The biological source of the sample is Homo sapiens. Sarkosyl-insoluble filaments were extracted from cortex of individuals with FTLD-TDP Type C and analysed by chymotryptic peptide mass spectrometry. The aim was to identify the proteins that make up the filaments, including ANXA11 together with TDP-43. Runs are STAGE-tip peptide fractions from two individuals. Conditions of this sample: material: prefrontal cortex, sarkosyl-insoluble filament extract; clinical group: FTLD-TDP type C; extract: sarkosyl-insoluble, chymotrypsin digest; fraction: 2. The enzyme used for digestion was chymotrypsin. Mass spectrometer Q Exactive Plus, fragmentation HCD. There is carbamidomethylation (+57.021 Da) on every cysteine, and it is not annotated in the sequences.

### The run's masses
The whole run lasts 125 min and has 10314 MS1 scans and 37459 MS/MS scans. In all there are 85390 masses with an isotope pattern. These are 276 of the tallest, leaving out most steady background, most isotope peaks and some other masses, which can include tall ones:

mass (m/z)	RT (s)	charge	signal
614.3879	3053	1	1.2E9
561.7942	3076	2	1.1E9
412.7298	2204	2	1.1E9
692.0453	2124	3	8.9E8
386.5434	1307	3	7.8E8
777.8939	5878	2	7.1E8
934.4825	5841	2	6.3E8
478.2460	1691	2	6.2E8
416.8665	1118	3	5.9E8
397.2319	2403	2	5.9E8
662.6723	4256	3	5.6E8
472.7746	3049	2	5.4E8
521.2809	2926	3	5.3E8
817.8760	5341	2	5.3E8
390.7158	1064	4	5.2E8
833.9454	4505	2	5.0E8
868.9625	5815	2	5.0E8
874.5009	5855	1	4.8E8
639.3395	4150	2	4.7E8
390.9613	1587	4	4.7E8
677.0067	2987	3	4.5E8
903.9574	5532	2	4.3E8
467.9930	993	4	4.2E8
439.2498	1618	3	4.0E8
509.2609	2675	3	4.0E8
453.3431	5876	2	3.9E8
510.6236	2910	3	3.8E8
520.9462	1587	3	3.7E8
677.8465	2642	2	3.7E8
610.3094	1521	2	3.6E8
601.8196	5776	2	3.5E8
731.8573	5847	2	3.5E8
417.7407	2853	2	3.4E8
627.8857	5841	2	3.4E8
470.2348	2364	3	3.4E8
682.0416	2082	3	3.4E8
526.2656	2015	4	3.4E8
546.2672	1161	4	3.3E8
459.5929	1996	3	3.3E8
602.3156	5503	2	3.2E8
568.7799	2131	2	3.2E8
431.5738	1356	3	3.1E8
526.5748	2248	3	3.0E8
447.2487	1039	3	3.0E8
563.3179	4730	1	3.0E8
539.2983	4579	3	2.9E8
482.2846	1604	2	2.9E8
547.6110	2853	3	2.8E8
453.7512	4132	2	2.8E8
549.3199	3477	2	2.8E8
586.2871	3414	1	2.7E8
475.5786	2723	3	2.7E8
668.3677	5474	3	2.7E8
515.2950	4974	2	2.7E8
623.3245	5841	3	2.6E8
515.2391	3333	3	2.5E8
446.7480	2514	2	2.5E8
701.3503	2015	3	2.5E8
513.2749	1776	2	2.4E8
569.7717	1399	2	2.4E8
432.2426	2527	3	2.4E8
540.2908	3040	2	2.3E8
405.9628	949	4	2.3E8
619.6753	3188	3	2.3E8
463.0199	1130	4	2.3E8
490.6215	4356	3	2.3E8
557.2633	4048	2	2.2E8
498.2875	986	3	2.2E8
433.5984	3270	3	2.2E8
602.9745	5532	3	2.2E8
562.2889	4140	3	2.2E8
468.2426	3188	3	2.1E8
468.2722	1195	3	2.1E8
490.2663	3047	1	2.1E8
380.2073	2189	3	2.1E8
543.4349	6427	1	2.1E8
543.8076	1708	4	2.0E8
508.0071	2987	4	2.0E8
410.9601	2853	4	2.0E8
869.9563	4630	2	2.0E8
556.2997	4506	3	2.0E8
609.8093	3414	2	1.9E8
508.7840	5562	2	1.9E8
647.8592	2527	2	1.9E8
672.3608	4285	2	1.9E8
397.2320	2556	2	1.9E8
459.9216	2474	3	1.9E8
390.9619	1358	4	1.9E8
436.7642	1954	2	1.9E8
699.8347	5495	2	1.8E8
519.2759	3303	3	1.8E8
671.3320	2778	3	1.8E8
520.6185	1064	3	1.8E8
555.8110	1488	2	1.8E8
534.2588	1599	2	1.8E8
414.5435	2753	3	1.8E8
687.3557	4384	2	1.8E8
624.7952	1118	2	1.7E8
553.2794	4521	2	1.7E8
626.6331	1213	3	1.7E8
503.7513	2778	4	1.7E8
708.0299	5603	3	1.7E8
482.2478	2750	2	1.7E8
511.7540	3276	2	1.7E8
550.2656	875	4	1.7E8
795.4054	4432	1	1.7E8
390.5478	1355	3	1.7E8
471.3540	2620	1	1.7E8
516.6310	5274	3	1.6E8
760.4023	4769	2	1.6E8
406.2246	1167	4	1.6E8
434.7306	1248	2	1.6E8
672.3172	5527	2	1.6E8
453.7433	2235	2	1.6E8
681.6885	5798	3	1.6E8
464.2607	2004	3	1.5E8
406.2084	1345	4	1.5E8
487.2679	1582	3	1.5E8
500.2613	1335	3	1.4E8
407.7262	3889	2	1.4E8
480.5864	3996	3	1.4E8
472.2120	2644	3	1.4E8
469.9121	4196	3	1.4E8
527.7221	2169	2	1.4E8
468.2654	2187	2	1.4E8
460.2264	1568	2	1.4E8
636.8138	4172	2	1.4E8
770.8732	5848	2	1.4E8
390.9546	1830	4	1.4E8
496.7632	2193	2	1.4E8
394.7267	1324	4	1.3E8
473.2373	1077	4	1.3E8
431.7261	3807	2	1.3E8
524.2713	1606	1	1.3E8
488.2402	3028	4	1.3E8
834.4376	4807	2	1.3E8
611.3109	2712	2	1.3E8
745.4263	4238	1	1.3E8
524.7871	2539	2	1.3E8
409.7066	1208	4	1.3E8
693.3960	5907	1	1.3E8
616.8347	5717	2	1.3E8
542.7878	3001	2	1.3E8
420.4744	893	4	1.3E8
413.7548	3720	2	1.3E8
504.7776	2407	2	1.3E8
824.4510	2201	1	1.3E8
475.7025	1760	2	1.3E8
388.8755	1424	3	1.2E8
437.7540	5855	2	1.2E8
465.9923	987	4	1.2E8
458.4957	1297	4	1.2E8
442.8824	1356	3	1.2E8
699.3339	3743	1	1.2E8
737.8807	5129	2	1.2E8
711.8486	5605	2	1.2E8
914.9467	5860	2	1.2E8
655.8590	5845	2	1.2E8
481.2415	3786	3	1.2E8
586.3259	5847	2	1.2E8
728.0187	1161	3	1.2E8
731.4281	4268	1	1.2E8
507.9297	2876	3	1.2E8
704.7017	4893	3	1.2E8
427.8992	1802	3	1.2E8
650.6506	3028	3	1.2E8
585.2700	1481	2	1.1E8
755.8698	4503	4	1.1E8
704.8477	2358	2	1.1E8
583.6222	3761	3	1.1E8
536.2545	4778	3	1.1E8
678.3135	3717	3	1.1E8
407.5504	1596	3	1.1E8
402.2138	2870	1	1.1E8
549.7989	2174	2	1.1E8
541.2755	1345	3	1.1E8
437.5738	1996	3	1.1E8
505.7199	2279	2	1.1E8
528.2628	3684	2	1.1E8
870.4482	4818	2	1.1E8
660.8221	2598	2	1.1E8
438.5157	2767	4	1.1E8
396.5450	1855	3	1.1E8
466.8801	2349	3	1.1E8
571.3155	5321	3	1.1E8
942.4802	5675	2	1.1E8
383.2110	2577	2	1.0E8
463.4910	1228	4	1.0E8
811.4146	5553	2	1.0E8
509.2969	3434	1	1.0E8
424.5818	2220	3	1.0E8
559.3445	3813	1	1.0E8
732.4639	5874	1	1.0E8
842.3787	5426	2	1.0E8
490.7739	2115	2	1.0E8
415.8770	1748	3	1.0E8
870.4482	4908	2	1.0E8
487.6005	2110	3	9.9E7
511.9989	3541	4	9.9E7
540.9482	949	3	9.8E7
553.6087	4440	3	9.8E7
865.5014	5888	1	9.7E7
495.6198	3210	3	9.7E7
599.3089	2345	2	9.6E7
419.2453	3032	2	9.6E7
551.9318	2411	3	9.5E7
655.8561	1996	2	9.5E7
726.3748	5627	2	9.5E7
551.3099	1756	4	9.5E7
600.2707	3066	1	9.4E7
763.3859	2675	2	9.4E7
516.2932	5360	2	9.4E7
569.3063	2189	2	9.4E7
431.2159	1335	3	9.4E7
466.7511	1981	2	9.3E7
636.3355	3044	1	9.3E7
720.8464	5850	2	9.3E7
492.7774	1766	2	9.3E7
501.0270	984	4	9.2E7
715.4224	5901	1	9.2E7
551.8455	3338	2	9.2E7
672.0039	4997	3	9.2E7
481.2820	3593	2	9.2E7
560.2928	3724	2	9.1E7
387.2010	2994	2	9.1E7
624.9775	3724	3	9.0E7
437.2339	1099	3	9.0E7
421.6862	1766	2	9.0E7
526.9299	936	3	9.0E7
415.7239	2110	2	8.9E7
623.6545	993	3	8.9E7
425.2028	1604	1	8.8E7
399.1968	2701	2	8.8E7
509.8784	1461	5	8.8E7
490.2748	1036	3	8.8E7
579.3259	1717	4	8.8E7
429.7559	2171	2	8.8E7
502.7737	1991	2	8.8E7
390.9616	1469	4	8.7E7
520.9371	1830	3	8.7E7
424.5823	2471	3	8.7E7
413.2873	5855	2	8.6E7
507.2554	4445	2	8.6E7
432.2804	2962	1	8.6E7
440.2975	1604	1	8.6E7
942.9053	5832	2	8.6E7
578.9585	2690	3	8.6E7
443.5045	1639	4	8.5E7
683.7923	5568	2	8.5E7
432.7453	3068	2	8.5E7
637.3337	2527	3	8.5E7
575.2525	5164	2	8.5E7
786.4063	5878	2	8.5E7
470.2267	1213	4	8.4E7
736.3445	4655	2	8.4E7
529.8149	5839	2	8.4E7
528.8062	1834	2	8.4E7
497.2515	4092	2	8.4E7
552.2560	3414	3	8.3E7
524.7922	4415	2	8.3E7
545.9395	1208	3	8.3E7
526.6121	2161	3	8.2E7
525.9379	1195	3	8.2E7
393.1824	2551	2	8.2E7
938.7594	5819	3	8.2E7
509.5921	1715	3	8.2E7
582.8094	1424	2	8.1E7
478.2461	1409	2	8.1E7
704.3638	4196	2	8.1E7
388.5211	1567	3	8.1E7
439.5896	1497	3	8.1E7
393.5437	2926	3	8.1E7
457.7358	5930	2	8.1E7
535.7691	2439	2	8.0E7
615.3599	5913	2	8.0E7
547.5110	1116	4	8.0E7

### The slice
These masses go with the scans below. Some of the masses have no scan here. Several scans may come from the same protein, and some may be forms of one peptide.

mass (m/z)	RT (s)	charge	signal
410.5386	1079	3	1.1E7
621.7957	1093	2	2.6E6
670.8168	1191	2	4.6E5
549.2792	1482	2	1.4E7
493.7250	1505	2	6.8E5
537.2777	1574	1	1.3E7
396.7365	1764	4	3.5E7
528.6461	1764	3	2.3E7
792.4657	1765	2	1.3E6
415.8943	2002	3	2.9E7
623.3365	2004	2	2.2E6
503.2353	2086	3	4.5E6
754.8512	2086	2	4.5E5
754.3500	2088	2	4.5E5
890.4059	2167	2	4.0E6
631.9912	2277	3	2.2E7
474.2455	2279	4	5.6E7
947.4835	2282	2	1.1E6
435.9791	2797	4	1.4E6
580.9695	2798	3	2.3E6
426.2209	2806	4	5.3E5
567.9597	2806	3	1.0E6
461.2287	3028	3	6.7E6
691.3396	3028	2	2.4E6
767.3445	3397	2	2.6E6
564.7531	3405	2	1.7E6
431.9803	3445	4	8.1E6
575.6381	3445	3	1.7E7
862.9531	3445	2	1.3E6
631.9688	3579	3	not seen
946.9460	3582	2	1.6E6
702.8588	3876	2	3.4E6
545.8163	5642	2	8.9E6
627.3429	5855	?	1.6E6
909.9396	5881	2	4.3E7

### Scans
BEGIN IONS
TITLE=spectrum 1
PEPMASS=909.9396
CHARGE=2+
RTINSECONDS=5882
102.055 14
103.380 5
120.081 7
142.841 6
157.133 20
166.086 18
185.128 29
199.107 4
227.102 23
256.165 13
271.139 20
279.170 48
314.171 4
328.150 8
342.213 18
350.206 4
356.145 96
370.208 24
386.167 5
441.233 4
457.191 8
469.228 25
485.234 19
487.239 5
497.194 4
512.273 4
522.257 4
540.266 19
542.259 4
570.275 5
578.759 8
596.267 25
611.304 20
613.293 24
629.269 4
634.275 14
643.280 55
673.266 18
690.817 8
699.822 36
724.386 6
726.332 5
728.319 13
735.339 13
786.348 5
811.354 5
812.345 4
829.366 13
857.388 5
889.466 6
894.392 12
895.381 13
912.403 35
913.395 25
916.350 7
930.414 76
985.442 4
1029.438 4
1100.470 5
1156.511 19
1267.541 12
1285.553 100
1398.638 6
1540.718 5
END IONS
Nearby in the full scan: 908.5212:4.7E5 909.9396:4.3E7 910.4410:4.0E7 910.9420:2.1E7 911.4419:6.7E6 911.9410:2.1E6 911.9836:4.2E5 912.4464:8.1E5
Plausible peptides: {"VGNVDGADTTPEELAALF": 0.99}
Fragment ions:
E immonium	102.055
F immonium	120.081
int(LA-CO)	157.133
y1+	166.086
int(LA)	185.128
int(TP)	199.107
int(PE)	227.102
int(LAA)	256.165
b3+	271.139
y2+	279.170
int(ELA)	314.171
int(TPE)	328.150
a4+	342.213
y3+	350.206
int(PEE)	356.145
b4+	370.208
int(GNVD)	386.167
int(TPEE)	457.191
int(PEEL)	469.228
b5+	485.234
int(PEELA)	540.266
b6+	542.259
b7-NH3+	596.267
int(PEELAA)	611.304
b7+	613.293
b8+	728.319
b9-H2O+	811.354
b9-NH3+	812.345
b9+	829.366
y8+	889.466
b10-H2O+	912.403
b10-NH3+	913.395
b10+	930.414
b12+	1156.511
b13-H2O+	1267.541
b13+	1285.553
b14+	1398.638
b16+	1540.718

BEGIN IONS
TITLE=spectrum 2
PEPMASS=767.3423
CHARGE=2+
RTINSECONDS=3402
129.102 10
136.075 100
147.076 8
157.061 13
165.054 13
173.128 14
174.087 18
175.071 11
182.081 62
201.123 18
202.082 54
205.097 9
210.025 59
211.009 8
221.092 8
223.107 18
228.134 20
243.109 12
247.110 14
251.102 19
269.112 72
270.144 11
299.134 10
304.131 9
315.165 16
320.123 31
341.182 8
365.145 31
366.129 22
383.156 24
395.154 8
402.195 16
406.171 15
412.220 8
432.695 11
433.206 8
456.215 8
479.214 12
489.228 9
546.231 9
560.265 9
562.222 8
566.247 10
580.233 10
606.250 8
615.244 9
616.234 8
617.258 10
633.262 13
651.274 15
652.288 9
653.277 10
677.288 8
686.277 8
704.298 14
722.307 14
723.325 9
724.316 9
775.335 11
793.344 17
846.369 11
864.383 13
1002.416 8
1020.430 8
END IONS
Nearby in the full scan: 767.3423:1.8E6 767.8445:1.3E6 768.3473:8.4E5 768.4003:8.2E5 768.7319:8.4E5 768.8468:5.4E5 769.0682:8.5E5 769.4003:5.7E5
Plausible peptides: {"SSYGGQAAAASSLNSY": 0.99}
Fragment ions:
Y immonium	136.075
a2+	147.076
b2-H2O+	157.061
int(SL-CO)	173.128
int(NS-CO)	174.087
b2+	175.071
y1+	182.081
int(SL)	201.123
int(NS)	202.082
int(YG)	221.092
int(LN)	228.134
int(GGQ)	243.109
y2-H2O+	251.102
y2+	269.112
int(SLN)	315.165
b3-H2O+	320.123
y3-H2O+	365.145
y3-NH3+	366.129
y3+	383.156
b4+	395.154
int(SSLN)	402.195
int(YGGQ)	406.171
y4-NH3+	479.214
b6-H2O+	562.222
y5-NH3+	566.247
b6+	580.233
b7-H2O+	633.262
b7+	651.274
y6-H2O+	652.288
y6-NH3+	653.277
b8-H2O+	704.298
b8+	722.307
y7-H2O+	723.325
y7-NH3+	724.316
b9-H2O+	775.335
b9+	793.344
b10-H2O+	846.369
b10+	864.383
b12-H2O+	1020.430

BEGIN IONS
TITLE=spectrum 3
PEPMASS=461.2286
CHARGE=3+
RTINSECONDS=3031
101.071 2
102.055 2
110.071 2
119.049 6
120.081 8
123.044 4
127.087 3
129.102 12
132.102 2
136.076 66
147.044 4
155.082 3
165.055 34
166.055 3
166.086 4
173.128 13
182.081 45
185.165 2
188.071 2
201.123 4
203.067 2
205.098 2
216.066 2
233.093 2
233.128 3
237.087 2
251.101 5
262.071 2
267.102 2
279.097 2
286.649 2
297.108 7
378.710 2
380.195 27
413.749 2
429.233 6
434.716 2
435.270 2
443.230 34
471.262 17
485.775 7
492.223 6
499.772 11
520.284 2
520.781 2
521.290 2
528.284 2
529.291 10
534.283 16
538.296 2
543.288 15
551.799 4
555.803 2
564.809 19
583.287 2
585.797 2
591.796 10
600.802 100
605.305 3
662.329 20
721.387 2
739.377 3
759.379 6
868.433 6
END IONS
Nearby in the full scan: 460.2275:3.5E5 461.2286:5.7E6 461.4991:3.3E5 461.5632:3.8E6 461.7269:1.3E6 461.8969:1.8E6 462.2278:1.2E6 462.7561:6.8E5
Plausible peptides: {"GSDRRLAELSDY": 0.99}
Fragment ions:
E immonium	102.055
Y immonium	136.076
int(LS-CO)	173.128
y1+	182.081
int(LS)	201.123
int(SD)	203.067
y2-H2O+	279.097
b5++	286.649
y2+	297.108
b7++	378.710
b8-NH3++	434.716
b8++	443.230
b9++	499.772
b10-H2O++	534.283
b10++	543.288
b11-H2O++	591.796
b11++	600.802
b7-NH3+	739.377
b8-NH3+	868.433

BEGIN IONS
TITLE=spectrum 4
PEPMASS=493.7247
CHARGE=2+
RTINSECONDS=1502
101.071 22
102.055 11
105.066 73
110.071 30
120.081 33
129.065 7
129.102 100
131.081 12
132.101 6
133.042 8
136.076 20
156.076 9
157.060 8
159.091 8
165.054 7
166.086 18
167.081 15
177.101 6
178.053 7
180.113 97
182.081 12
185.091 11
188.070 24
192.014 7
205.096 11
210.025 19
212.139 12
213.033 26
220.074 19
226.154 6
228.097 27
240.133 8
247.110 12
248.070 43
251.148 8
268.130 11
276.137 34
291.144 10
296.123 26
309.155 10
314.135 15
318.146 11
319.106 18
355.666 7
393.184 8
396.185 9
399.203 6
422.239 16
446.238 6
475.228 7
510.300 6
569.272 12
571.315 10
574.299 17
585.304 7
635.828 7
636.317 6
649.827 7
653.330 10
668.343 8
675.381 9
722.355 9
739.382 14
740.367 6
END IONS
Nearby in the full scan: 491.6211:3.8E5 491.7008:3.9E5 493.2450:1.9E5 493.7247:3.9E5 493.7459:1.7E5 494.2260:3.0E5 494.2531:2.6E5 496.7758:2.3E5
Plausible peptides: {"SCAVM(ox)KQF": 0.99}
Fragment ions:
Q immonium	101.071
F immonium	120.081
C(cam) immonium	133.042
y1+	166.086
a2+	220.074
b2+	248.070
b3+	319.106
y3+	422.239
y4+	569.272
y5+	668.343
y6-CH4SO+	675.381
y6-NH3+	722.355
y6+	739.382

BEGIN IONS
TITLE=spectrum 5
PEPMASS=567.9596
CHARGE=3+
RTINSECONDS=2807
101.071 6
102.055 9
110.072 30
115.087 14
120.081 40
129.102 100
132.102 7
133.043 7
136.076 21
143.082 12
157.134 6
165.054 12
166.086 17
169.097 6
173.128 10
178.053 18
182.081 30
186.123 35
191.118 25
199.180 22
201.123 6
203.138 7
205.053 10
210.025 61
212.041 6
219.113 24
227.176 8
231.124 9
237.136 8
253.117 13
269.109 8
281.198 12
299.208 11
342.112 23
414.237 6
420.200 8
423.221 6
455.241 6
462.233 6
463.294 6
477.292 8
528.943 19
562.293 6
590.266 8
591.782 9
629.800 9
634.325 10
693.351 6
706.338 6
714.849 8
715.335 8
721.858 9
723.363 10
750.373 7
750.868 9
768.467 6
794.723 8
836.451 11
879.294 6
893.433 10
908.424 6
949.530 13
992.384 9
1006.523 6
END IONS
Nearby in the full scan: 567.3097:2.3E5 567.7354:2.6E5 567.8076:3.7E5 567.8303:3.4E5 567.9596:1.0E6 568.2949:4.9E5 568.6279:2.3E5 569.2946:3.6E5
Plausible peptides: {"AFVHMEKEADAKAAIA": 0.85}
Fragment ions:
E immonium	102.055
H immonium	110.072
F immonium	120.081
a2+	191.118
y2+	203.138
b2+	219.113
b4+	455.241
y13+++	462.233
b13-NH3++	706.338
b13++	714.849
b14++	750.373

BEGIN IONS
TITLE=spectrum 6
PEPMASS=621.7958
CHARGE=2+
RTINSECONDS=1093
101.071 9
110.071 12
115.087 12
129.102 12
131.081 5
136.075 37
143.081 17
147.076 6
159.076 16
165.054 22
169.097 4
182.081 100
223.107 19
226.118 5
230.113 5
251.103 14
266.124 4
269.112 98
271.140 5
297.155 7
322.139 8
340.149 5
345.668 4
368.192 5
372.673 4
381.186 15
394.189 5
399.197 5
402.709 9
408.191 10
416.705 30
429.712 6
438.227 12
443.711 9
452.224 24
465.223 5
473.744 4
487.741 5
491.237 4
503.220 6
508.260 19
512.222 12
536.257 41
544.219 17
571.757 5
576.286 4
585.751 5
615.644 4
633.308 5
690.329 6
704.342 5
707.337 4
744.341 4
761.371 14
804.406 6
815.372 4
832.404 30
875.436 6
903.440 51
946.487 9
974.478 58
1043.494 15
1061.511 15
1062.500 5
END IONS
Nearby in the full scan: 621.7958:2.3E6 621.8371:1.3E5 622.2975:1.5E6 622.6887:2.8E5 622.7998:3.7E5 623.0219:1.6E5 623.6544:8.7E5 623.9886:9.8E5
Plausible peptides: {"AAQQHPQAAASY": 0.99}
Fragment ions:
Q immonium	101.071
H immonium	110.071
a2+	115.087
int(AS-CO)	131.081
Y immonium	136.075
b2+	143.081
int(AS)	159.076
y1+	182.081
int(PQ)	226.118
int(AAS)	230.113
y2-H2O+	251.103
int(QH)	266.124
y2+	269.112
b3+	271.140
int(PQA)	297.155
y3-H2O+	322.139
y3+	340.149
int(PQAA)	368.192
b7-NH3++	372.673
b7++	381.186
b4+	399.197
b8-NH3++	408.191
b8++	416.705
b9-NH3++	443.711
b9++	452.224
int(AQQH)	465.223
b10++	487.741
int(QQHP)	491.237
a5+	508.260
b5+	536.257
b6+	633.308
y7+	707.337
b7-NH3+	744.341
b7+	761.371
a8+	804.406
b8-NH3+	815.372
b8+	832.404
b9+	903.440
a10+	946.487
b10+	974.478
b11-H2O+	1043.494
b11+	1061.511

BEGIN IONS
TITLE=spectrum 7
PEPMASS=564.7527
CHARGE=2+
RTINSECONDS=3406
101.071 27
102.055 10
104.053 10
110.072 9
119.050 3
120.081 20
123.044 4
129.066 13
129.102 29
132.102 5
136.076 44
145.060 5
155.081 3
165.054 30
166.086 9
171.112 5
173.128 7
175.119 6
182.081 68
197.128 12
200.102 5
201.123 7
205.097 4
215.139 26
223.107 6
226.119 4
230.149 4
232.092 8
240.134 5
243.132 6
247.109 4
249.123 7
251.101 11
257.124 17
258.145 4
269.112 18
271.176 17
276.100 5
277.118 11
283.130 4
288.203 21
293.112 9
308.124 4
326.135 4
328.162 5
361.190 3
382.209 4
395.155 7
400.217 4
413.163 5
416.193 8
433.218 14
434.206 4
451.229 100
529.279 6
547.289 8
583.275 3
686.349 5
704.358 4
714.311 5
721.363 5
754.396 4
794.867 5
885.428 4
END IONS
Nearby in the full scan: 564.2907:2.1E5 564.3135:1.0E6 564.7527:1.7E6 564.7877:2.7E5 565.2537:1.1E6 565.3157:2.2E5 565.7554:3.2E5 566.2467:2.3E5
Plausible peptides: {"GAQASMGLSGSY": 0.99}
Fragment ions:
a2+	101.071
M immonium	104.053
b2+	129.066
Y immonium	136.076
y1+	182.081
int(SGS)	232.092
int(GLS-H2O)	240.134
y2-H2O+	251.101
b3+	257.124
int(GLS)	258.145
y2+	269.112
int(SMG)	276.100
y3-H2O+	308.124
y3+	326.135
b4+	328.162
y4-H2O+	395.155
y4+	413.163
y6+	583.275
y7+	714.311

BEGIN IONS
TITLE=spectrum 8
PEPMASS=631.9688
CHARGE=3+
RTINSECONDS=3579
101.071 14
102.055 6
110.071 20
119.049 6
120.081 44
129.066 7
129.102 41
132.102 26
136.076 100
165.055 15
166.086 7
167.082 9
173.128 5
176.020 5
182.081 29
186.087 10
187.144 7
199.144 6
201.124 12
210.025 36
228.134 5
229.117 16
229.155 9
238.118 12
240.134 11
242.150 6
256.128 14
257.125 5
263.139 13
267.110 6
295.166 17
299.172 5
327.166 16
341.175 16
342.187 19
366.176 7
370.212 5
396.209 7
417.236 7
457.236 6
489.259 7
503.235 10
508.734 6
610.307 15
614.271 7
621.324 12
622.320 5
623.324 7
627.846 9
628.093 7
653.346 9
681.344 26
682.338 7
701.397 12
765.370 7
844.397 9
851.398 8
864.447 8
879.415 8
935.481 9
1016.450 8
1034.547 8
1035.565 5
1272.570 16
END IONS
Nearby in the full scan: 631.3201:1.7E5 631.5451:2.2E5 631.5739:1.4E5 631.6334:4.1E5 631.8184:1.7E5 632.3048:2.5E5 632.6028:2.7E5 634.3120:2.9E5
Plausible peptides: {"RGQPGNAYDGAGQPSAAYL as its M+1 isotope": 0.90}
Fragment ions:
Q immonium	101.071
y1+	132.102
Y immonium	136.076
int(GAG)	186.087
int(PSA-H2O)	238.118
int(PSA)	256.128
int(AGQ)	257.125
y2+	295.166
int(PSAA)	327.166
b7++	341.175
b3+	342.187
b10++	508.734
b6+	610.307
y6+	621.324
a7+	653.346
b7+	681.344
b8+	844.397
b10+	1016.450
b13+	1272.570

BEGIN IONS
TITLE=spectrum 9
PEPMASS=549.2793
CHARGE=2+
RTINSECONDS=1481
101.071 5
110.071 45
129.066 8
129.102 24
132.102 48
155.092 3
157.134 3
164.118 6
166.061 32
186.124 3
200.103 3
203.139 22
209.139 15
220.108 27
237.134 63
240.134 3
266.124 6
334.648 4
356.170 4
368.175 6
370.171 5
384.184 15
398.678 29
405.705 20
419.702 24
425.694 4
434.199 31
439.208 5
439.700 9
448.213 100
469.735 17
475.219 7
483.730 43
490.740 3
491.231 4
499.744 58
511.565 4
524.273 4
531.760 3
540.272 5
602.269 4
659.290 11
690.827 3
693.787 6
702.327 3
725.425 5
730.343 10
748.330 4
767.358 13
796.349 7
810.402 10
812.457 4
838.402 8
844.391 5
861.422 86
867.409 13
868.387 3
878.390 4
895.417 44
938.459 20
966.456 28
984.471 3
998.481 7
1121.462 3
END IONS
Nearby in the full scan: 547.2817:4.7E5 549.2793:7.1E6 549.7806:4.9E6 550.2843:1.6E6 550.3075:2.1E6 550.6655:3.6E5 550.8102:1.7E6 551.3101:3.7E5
Plausible peptides: {"VHMRENAGAL": 0.99}
Fragment ions:
int(AG-CO)	101.071
H immonium	110.071
int(AG)	129.066
y1+	132.102
int(AGA)	200.103
y2+	203.139
a2+	209.139
b2+	237.134
b3+	368.175
b6++	384.184
b7++	419.702
b8-H2O++	439.208
b8-NH3++	439.700
b8++	448.213
b9-NH3++	475.219
b9++	483.730
y9-H2O++	490.740
y9-NH3++	491.231
y9++	499.744
b4+	524.273
precursor-H2O++	540.272
b6+	767.358
a7+	810.402
b7+	838.402
y8-NH3+	844.391
y8+	861.422
b8-NH3+	878.390
b8+	895.417
a9+	938.459
b9+	966.456
y9+	998.481

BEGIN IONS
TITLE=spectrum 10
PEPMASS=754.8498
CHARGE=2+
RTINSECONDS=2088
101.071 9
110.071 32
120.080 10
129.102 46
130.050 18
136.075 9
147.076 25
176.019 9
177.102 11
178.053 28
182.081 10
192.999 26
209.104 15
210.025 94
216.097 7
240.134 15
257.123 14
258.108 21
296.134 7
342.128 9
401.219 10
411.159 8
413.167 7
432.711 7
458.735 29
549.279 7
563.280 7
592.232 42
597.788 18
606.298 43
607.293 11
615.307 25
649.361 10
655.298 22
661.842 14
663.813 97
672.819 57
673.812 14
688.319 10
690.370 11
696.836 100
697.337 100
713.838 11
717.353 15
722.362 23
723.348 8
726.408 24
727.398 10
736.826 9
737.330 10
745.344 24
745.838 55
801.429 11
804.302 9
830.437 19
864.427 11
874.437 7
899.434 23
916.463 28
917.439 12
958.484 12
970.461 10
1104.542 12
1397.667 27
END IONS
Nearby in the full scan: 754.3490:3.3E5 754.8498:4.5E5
Plausible peptides: {"DYRRLPDAHSDY as its M+1 isotope": 0.99}
Fragment ions:
H immonium	110.071
Y immonium	136.075
y1+	182.081
int(AH)	209.104
int(AHS)	296.134
b6++	401.219
int(DAHS)	411.159
b7++	458.735
y5+	592.232
b10-NH3++	597.788
b10++	606.298
y10++	615.307
b11-NH3++	655.298
b11++	663.813
y11-NH3++	688.319
y11++	696.836
y11++ isotope	697.337
precursor-H2O++	745.344
precursor-NH3++	745.838
b6+	801.429
b7-NH3+	899.434
b7+	916.463
b8-NH3+	970.461

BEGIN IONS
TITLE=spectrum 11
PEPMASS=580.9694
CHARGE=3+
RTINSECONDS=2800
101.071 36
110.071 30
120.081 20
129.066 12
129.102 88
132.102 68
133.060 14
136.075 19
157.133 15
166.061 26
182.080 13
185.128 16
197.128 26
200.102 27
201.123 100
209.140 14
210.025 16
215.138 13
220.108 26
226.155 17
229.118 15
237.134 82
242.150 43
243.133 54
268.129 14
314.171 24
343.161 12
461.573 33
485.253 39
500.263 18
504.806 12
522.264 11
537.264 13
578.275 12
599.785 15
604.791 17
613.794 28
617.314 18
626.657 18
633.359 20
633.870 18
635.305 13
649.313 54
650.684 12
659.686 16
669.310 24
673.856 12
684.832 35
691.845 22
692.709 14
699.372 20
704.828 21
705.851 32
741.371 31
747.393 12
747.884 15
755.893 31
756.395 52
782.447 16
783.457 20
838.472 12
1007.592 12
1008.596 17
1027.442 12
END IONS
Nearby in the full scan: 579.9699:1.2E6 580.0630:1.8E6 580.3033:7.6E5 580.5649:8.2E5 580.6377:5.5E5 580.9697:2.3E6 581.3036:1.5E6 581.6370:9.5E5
Plausible peptides: {"VHM(ox)EKEADAKAAIAQL": 0.99}
Fragment ions:
Q immonium	101.071
H immonium	110.071
y1+	132.102
a2+	209.140
b2+	237.134
y2-H2O+	242.150
y2-NH3+	243.133
y3-NH3+	314.171
b10++	578.275
b11-H2O++	604.791
b11++	613.794
b12++	649.313
b13++	705.851
b14++	741.371
b9+	1027.442

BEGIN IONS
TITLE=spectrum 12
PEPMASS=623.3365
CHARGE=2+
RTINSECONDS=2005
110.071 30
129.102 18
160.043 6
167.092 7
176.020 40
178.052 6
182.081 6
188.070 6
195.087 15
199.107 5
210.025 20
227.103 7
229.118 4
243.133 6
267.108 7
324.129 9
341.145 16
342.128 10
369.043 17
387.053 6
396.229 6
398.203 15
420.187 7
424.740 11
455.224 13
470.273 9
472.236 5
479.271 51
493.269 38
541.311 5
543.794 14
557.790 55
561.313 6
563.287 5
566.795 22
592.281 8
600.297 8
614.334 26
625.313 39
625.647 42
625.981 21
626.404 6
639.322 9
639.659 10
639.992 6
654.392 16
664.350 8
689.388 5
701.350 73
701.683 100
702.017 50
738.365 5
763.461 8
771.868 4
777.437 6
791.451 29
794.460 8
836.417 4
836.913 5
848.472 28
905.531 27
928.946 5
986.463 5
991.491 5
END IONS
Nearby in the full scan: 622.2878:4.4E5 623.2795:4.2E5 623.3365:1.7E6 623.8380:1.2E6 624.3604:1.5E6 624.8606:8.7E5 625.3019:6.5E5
Plausible peptides: {"RAIEALHGHEL": 0.99}
Fragment ions:
H immonium	110.071
y2-H2O+	243.133
int(GHE)	324.129
b7++	396.229
y3+	398.203
b8++	424.740
y4+	455.224
b4+	470.273
b9++	493.269
b5+	541.311
b10++	557.790
y5+	592.281
precursor-H2O++	614.334
b6+	654.392
a7+	763.461
b7+	791.451
b8+	848.472

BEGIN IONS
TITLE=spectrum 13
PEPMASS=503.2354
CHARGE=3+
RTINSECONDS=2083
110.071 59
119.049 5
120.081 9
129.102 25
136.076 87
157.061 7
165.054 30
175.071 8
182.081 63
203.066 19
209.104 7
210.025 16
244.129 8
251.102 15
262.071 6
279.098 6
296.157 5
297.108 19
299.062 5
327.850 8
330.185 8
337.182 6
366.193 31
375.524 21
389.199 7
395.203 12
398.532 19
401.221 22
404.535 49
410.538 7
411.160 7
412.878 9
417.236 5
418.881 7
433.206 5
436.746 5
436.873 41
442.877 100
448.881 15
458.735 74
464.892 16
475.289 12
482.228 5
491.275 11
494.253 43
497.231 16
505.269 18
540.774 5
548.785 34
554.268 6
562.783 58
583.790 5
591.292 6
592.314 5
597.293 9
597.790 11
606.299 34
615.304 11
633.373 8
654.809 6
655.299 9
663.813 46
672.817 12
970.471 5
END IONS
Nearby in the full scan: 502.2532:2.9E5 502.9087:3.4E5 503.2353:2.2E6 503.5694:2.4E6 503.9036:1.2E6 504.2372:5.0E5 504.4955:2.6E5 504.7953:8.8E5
Plausible peptides: {"DYRRLPDAHSDY": 0.98}
Fragment ions:
H immonium	110.071
Y immonium	136.076
int(SD-CO)	175.071
y1+	182.081
int(SD)	203.066
int(AH)	209.104
a2+	251.102
b2+	279.098
b4++	296.157
y2+	297.108
b6++	401.221
y10+++	410.538
int(DAHS)	411.160
b7++	458.735
y11+++	464.892
b8++	494.253
precursor-H2O+++	497.231
b9-NH3++	554.268
b9++	562.783
b10-H2O++	597.293
b10-NH3++	597.790
b10++	606.299
y10++	615.304
b11-H2O++	654.809
b11-NH3++	655.299
b11++	663.813
b8-NH3+	970.471

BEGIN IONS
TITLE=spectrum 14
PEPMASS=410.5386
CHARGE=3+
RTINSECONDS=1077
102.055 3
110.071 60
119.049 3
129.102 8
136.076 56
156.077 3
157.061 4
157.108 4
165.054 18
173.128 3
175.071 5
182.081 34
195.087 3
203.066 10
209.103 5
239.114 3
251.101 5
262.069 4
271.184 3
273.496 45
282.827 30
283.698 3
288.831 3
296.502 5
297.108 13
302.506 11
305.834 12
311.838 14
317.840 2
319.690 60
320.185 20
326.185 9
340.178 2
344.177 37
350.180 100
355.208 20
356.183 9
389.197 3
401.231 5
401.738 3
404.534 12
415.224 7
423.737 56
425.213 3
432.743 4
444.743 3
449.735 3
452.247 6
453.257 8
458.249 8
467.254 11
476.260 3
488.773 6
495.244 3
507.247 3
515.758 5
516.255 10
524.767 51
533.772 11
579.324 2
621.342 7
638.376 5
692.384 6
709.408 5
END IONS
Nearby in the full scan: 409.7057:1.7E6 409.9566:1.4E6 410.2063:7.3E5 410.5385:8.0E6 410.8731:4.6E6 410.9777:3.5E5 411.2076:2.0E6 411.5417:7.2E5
Relative to scan 13, the neutral mass is about 278.09 Da lighter. The peaks in common include scan 13's y1+ and y2+. Shifted by that mass, divided by the ion's charge: scan 13's b4++ to 157.108 (b2++ here), b7++ to 319.690 (b5++ here), b8++ to 355.208 (b6++ here), b9++ to 423.737 (b7++ here), b10++ to 467.254 (b8++ here).
Plausible peptides: {"RRLPDAHSDY": 0.99}
Fragment ions:
H immonium	110.071
Y immonium	136.076
b2++	157.108
int(SD-CO)	175.071
y1+	182.081
int(SD)	203.066
int(AH)	209.103
y2+	297.108
b5++	319.690
b6++	355.208
precursor-H2O+++	404.534
b7-NH3++	415.224
b7++	423.737
b8-H2O++	458.249
b8++	467.254
b9-H2O++	515.758
b9-NH3++	516.255
b9++	524.767
b5-NH3+	621.342
b5+	638.376
b6-NH3+	692.384
b6+	709.408

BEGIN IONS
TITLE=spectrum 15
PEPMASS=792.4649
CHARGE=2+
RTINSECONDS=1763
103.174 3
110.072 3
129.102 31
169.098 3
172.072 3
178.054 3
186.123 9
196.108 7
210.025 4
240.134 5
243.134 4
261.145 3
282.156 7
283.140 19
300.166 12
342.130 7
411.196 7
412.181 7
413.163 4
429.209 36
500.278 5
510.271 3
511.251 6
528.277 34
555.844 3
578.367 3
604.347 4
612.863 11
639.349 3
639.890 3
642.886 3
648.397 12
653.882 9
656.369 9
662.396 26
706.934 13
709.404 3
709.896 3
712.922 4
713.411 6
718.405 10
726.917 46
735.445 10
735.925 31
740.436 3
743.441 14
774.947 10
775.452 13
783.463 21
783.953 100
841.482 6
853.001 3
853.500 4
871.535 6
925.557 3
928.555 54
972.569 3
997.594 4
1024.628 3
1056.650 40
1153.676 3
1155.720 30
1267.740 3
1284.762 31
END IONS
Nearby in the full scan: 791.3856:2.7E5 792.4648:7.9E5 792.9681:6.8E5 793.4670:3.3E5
Plausible peptides: {"NGKEVKGKRINVEL": 0.99}
Fragment ions:
b2+	172.072
int(GK)	186.123
y2-H2O+	243.134
y2+	261.145
b3-H2O+	282.156
b3-NH3+	283.140
b3+	300.166
b4-H2O+	411.196
b4-NH3+	412.181
b4+	429.209
b5-H2O+	510.271
b5-NH3+	511.251
b5+	528.277
b10++	555.844
y10++	578.367
b11-NH3++	604.347
b11++	612.863
b6-NH3+	639.349
y11++	642.886
b12-NH3++	653.882
b6+	656.369
b12++	662.396
y12++	706.934
b13-NH3++	718.405
b13++	726.917
y13++	735.445
y6+	743.441
precursor-H2O++	783.463
precursor-NH3++	783.953
b8+	841.482
y7+	871.535
y8+	928.555
b9+	997.594
y9+	1056.650
y10+	1155.720
y11-NH3+	1267.740
y11+	1284.762

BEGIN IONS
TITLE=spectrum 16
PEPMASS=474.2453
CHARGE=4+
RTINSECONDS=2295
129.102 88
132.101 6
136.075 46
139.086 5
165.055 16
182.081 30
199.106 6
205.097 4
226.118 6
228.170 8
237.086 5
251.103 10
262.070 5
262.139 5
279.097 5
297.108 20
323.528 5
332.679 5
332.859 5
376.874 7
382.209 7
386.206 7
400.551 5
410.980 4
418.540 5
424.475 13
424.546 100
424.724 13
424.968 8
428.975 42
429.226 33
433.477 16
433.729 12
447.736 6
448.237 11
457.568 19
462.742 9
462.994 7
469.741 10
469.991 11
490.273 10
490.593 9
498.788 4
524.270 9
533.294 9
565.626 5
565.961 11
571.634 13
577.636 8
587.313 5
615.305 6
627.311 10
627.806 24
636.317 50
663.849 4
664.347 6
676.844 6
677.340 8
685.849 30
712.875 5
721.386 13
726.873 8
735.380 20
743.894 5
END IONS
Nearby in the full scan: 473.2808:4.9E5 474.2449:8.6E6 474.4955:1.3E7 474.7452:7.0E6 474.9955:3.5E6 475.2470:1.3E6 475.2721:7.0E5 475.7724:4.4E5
Plausible peptides: {"ERRGRVIECDVVKDY": 0.99}
Fragment ions:
Y immonium	136.075
y1+	182.081
int(VK)	228.170
y2-H2O+	279.097
y2+	297.108
b8+++	332.859
b9+++	386.206
b10+++	424.546
b11+++	457.568
precursor-H2O++++	469.741
precursor-NH3++++	469.991
b8-NH3++	490.273
b12+++	490.593
b8++	498.788
y4+	524.270
b13+++	533.294
b14+++	571.634
b10-H2O++	627.311
b10-NH3++	627.806
b10++	636.317
b11-H2O++	676.844
b11-NH3++	677.340
b11++	685.849
b12++	735.380

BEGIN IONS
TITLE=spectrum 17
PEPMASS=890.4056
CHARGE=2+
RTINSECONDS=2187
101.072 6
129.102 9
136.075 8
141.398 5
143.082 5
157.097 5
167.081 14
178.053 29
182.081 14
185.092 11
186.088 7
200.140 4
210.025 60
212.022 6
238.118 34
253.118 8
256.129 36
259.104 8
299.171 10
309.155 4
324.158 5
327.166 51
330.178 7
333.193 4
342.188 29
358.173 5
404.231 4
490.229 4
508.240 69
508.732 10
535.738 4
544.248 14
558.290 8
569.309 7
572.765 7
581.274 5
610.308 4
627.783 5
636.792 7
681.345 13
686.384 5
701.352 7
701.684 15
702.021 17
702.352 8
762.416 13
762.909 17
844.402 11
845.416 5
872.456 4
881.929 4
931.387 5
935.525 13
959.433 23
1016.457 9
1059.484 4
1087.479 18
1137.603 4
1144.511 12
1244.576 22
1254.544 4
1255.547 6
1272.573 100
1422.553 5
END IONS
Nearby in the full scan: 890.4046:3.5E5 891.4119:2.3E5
Plausible peptides: {"RGQPGNAYDGAGQPSAAY": 0.99}
Fragment ions:
Q immonium	101.072
Y immonium	136.075
int(AA)	143.082
int(PS-CO)	157.097
int(PS-H2O)	167.081
y1+	182.081
int(PS)	185.092
int(GQ)	186.088
int(PSA-H2O)	238.118
y2+	253.118
int(PSA)	256.129
y3+	324.158
int(PSAA)	327.166
b3+	342.188
y5-H2O+	490.229
y5+	508.240
b10++	508.732
b11-NH3++	535.738
b11++	544.248
b12++	572.765
b6+	610.308
b13-H2O++	627.783
b13++	636.792
b7+	681.345
b8+	844.402
b9+	959.433
b10+	1016.457
b11+	1087.479
b12+	1144.511
a13+	1244.576
b13-H2O+	1254.544
b13-NH3+	1255.547
b13+	1272.573

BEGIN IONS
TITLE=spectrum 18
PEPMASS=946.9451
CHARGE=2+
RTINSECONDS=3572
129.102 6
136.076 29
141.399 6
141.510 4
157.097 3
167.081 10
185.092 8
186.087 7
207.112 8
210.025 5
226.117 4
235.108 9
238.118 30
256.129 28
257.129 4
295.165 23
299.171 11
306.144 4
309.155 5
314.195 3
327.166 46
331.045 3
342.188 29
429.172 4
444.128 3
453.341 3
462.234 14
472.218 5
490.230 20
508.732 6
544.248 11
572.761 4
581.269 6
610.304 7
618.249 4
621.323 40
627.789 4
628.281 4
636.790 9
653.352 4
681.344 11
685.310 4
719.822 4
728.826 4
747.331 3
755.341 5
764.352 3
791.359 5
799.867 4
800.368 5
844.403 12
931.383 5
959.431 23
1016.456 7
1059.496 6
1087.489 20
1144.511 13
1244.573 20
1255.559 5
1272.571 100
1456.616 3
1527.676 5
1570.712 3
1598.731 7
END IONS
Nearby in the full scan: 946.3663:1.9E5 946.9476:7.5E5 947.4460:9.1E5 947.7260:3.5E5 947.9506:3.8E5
Relative to scan 17, this peptide measures about 113.08 Da heavier. Recurring here: scan 17's b10+, b10++, b11+, b11++, b12+, b12++, b13+ and b13++. Shifted by that mass: that scan's y1+ to 295.165 (y2+ here), y5+ to 621.323 (y6+ here).
Plausible peptides: {"RGQPGNAYDGAGQPSAAYL": 0.99}
Fragment ions:
Y immonium	136.076
int(PS-CO)	157.097
int(PS-H2O)	167.081
int(PS)	185.092
int(GQ)	186.087
int(AY-CO)	207.112
int(QP)	226.117
int(AY)	235.108
int(PSA-H2O)	238.118
int(PSA)	256.129
y2+	295.165
int(AAY)	306.144
a3+	314.195
int(PSAA)	327.166
b3+	342.188
int(PSAAY)	490.230
b10++	508.732
b11++	544.248
b12++	572.761
b6+	610.304
int(PGNAYD)	618.249
y6+	621.323
b13-H2O++	627.789
b13-NH3++	628.281
b13++	636.790
b7+	681.344
b14++	685.310
b15-H2O++	719.822
b15++	728.826
b16-H2O++	755.341
b16++	764.352
b17-NH3++	791.359
b17++	799.867
b17++ isotope	800.368
b8+	844.403
b9+	959.431
b10+	1016.456
a11+	1059.496
b11+	1087.489
b12+	1144.511
a13+	1244.573
b13+	1272.571
b16+	1527.676
b17+	1598.731

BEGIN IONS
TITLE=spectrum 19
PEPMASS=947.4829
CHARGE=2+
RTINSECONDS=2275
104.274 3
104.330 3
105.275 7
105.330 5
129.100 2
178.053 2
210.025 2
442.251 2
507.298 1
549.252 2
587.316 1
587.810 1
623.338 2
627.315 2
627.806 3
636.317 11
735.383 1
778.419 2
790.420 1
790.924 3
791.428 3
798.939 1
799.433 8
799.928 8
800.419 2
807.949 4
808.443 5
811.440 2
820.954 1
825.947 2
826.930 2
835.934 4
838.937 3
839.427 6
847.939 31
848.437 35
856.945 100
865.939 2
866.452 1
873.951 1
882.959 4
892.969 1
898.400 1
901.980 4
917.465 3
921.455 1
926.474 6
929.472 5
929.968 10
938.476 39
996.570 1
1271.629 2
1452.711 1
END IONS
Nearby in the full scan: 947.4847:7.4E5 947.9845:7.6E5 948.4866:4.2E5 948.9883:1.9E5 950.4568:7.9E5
Plausible peptides: {"ERRGRVIECDVVKDY": 0.99}
Fragment ions:
b3+	442.251
y5+	623.338
b10-H2O++	627.315
b10-NH3++	627.806
b10++	636.317
b12++	735.383
b13-H2O++	790.420
b13-NH3++	790.924
b13-NH3++ isotope	791.428
b13++	799.433
b13++ isotope	799.928
b14-H2O++	847.939
b14-NH3++	848.437
b14++	856.945
y14-H2O++	873.951
y14++	882.959
y7+	898.400
precursor-H2O++	938.476
b8+	996.570
b10+	1271.629
y12+	1452.711

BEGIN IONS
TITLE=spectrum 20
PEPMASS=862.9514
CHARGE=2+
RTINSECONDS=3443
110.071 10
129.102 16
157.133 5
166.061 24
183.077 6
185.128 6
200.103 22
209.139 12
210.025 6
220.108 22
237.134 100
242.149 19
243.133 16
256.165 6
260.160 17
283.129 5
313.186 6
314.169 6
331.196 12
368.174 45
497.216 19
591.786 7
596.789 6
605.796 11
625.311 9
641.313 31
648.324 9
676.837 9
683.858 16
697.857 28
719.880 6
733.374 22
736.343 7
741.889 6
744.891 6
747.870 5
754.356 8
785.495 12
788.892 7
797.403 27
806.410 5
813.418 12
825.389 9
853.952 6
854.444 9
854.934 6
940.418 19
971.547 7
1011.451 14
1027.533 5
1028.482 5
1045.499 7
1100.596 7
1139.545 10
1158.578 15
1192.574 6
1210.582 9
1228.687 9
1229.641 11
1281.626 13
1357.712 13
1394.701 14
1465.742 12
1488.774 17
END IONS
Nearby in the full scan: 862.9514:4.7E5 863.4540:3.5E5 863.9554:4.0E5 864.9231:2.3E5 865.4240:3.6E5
Compared with scan 11, this peptide measures about 16.00 Da lighter. Recurring here: scan 11's b2+. Moved by the same mass, divided by the ion's charge: that scan's b9+ to 1011.451, b11++ to 605.796, b12++ to 641.313, b13++ to 697.857, b14++ to 733.374.
Plausible peptides: {"VHMEKEADAKAAIAQL": 0.99}
Fragment ions:
H immonium	110.071
int(AI-CO)	157.133
int(AI)	185.128
int(AQ)	200.103
a2+	209.139
b2+	237.134
y2-H2O+	242.149
y2-NH3+	243.133
int(AAI)	256.165
y2+	260.160
y3-H2O+	313.186
y3-NH3+	314.169
y3+	331.196
b3+	368.174
b4+	497.216
b11-H2O++	596.789
b11++	605.796
b5+	625.311
b12++	641.313
b13++	697.857
b14++	733.374
b6-H2O+	736.343
y14++	744.891
b6+	754.356
y8+	785.495
b15-NH3++	788.892
b15++	797.403
y15++	813.418
b7+	825.389
precursor-H2O++	853.952
precursor-NH3++	854.444
b8+	940.418
y10+	971.547
b9+	1011.451
y11+	1100.596
b10+	1139.545
b11-H2O+	1192.574
b11+	1210.582
y12+	1228.687
b12+	1281.626
y13+	1357.712
b13+	1394.701
b14+	1465.742
y14+	1488.774

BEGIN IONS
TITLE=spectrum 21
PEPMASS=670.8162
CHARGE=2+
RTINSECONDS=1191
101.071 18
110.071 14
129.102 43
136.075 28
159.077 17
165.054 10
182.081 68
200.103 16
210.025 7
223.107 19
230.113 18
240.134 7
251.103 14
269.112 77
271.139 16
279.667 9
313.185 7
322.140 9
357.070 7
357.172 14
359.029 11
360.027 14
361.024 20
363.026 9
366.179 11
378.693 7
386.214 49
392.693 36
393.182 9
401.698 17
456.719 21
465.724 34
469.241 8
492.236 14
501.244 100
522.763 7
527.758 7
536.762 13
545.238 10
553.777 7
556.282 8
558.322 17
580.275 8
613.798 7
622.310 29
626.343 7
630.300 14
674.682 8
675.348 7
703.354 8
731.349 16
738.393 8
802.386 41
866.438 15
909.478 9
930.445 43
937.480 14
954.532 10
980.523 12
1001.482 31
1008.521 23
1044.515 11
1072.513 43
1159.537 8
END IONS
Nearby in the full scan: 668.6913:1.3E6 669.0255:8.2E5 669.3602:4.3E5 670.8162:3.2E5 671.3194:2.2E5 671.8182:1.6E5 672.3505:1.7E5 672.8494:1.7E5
Plausible peptides: {"RTQPM(ox)TAQAASY": 0.99}
Fragment ions:
Q immonium	101.071
Y immonium	136.075
int(AS)	159.077
y1+	182.081
int(AQ)	200.103
int(TQ)	230.113
y2-H2O+	251.103
y2+	269.112
int(AQA)	271.139
y3-H2O+	322.140
b6-H2O++	357.172
b6++	366.179
b3+	386.214
b7-H2O++	392.693
b7++	401.698
b8-H2O++	456.719
b8++	465.724
b9-H2O++	492.236
b9++	501.244
b10-H2O++	527.758
b10++	536.762
int(PM(ox)TAQ)	545.238
b11++	580.275
b5+	630.300
a6+	703.354
b6+	731.349
b7+	802.386
b8+	930.445
b9-CH4SO+	937.480
b9+	1001.482
b10-CH4SO+	1008.521
b10+	1072.513

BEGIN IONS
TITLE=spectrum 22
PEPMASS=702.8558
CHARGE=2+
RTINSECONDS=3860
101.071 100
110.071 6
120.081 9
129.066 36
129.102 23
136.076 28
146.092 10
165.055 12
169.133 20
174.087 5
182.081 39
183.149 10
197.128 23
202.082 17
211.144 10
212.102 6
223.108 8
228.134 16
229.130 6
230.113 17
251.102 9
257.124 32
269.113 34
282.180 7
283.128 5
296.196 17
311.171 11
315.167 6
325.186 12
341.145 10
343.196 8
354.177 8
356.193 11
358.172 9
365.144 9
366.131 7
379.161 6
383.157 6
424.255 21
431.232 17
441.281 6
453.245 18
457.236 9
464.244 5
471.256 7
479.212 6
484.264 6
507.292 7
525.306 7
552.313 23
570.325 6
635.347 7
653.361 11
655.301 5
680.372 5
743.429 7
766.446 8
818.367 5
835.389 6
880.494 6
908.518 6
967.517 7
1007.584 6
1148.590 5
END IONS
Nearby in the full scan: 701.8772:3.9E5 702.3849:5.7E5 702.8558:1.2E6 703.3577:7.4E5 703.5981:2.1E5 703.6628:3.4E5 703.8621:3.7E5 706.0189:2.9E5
Plausible peptides: {"GAQPVVQTQLNSY": 0.99}
Fragment ions:
a2+	101.071
b2+	129.066
Y immonium	136.076
int(PV-CO)	169.133
int(NS-CO)	174.087
y1+	182.081
int(PV)	197.128
int(NS)	202.082
int(QT-H2O)	212.102
int(VQ)	228.134
a3+	229.130
int(QT)	230.113
y2-H2O+	251.102
b3+	257.124
y2+	269.113
int(PVV)	296.196
int(LNS)	315.167
int(QPV)	325.186
int(TQL)	343.196
b4+	354.177
int(QLN)	356.193
int(QTQ)	358.172
y3-H2O+	365.144
y3-NH3+	366.131
y3+	383.157
int(QPVV)	424.255
b5+	453.245
int(VQTQ)	457.236
int(QTQL)	471.256
y4-NH3+	479.212
int(PVVQT)	525.306
b6+	552.313
int(PVVQTQ)	653.361
b7+	680.372
y7-H2O+	835.389
y10+	1148.590

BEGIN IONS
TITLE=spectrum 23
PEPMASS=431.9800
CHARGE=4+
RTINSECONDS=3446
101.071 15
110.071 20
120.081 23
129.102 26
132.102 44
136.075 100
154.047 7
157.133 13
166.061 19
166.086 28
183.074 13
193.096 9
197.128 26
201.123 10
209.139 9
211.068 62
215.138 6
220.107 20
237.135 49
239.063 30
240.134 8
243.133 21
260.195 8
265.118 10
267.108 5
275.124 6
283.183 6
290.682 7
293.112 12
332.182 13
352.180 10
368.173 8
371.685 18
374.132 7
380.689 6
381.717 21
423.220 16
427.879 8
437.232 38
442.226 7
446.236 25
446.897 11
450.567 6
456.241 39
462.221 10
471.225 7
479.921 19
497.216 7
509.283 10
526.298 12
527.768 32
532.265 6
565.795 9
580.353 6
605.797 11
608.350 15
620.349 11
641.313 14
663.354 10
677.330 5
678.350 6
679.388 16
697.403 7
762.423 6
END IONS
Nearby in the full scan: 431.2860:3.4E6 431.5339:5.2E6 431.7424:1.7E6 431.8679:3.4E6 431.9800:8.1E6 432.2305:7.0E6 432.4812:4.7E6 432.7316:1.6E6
The same neutral mass as scan 20, at another charge and at about the same time. The peaks in common include that scan's b2+, b3+, b4+, b11++ and b12++.
Plausible peptides: {"VHMEKEADAKAAIAQL": 0.90}
Fragment ions:
Q immonium	101.071
H immonium	110.071
y1+	132.102
a2+	209.139
b2+	237.135
y2-NH3+	243.133
b3+	368.173
b12+++	427.879
b4+	497.216
b11++	605.797
b12++	641.313

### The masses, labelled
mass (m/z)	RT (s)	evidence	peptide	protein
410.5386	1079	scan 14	RRLPDAHSDY	RBM14
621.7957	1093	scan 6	AAQQHPQAAASY	RBM14
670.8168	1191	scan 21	RTQPM(ox)TAQAASY	RBM14
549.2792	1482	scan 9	VHMRENAGAL	RBM14
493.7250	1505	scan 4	SCAVM(ox)KQF	RBM14
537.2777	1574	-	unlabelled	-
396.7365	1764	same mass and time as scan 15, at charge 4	NGKEVKGKRINVEL	RBM14
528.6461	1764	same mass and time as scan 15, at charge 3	NGKEVKGKRINVEL	RBM14
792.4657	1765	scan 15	NGKEVKGKRINVEL	RBM14
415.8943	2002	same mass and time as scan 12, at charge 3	RAIEALHGHEL	RBM14
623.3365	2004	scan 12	RAIEALHGHEL	RBM14
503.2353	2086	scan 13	DYRRLPDAHSDY	RBM14
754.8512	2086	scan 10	DYRRLPDAHSDY as its M+1 isotope	RBM14
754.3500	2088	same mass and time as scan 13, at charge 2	DYRRLPDAHSDY	RBM14
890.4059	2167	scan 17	RGQPGNAYDGAGQPSAAY	RBM14
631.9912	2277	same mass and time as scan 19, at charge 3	ERRGRVIECDVVKDY	RBM14
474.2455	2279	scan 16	ERRGRVIECDVVKDY	RBM14
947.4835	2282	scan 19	ERRGRVIECDVVKDY	RBM14
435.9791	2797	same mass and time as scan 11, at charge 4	VHM(ox)EKEADAKAAIAQL	RBM14
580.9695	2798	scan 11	VHM(ox)EKEADAKAAIAQL	RBM14
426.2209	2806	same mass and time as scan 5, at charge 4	AFVHMEKEADAKAAIA	RBM14
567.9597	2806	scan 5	AFVHMEKEADAKAAIA	RBM14
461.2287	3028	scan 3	GSDRRLAELSDY	RBM14
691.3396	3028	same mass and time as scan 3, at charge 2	GSDRRLAELSDY	RBM14
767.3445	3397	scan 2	SSYGGQAAAASSLNSY	RBM14
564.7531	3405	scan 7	GAQASMGLSGSY	RBM14
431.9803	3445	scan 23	VHMEKEADAKAAIAQL	RBM14
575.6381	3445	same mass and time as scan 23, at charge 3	VHMEKEADAKAAIAQL	RBM14
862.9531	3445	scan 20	VHMEKEADAKAAIAQL	RBM14
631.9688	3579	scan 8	RGQPGNAYDGAGQPSAAYL as its M+1 isotope	RBM14
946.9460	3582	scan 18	RGQPGNAYDGAGQPSAAYL	RBM14
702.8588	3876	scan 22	GAQPVVQTQLNSY	RBM14
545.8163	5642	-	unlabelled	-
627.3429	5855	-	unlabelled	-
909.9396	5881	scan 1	VGNVDGADTTPEELAALF	RBM14

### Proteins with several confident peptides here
- Scans 1, 2, 3, 4, 5, 6, 7, 8, 9, 10, 11, 12, 13, 14, 15, 16, 17, 18, 19, 20, 21, 22 and 23: 18 peptides of RNA-binding protein 14 (RBM14, Q96PK6). These scans cover residues 5-22, 30-37, 40-60, 100-146, 262-273, 316-331, 462-486, 529-559, 603-614 and 634-645 of its 669 residues.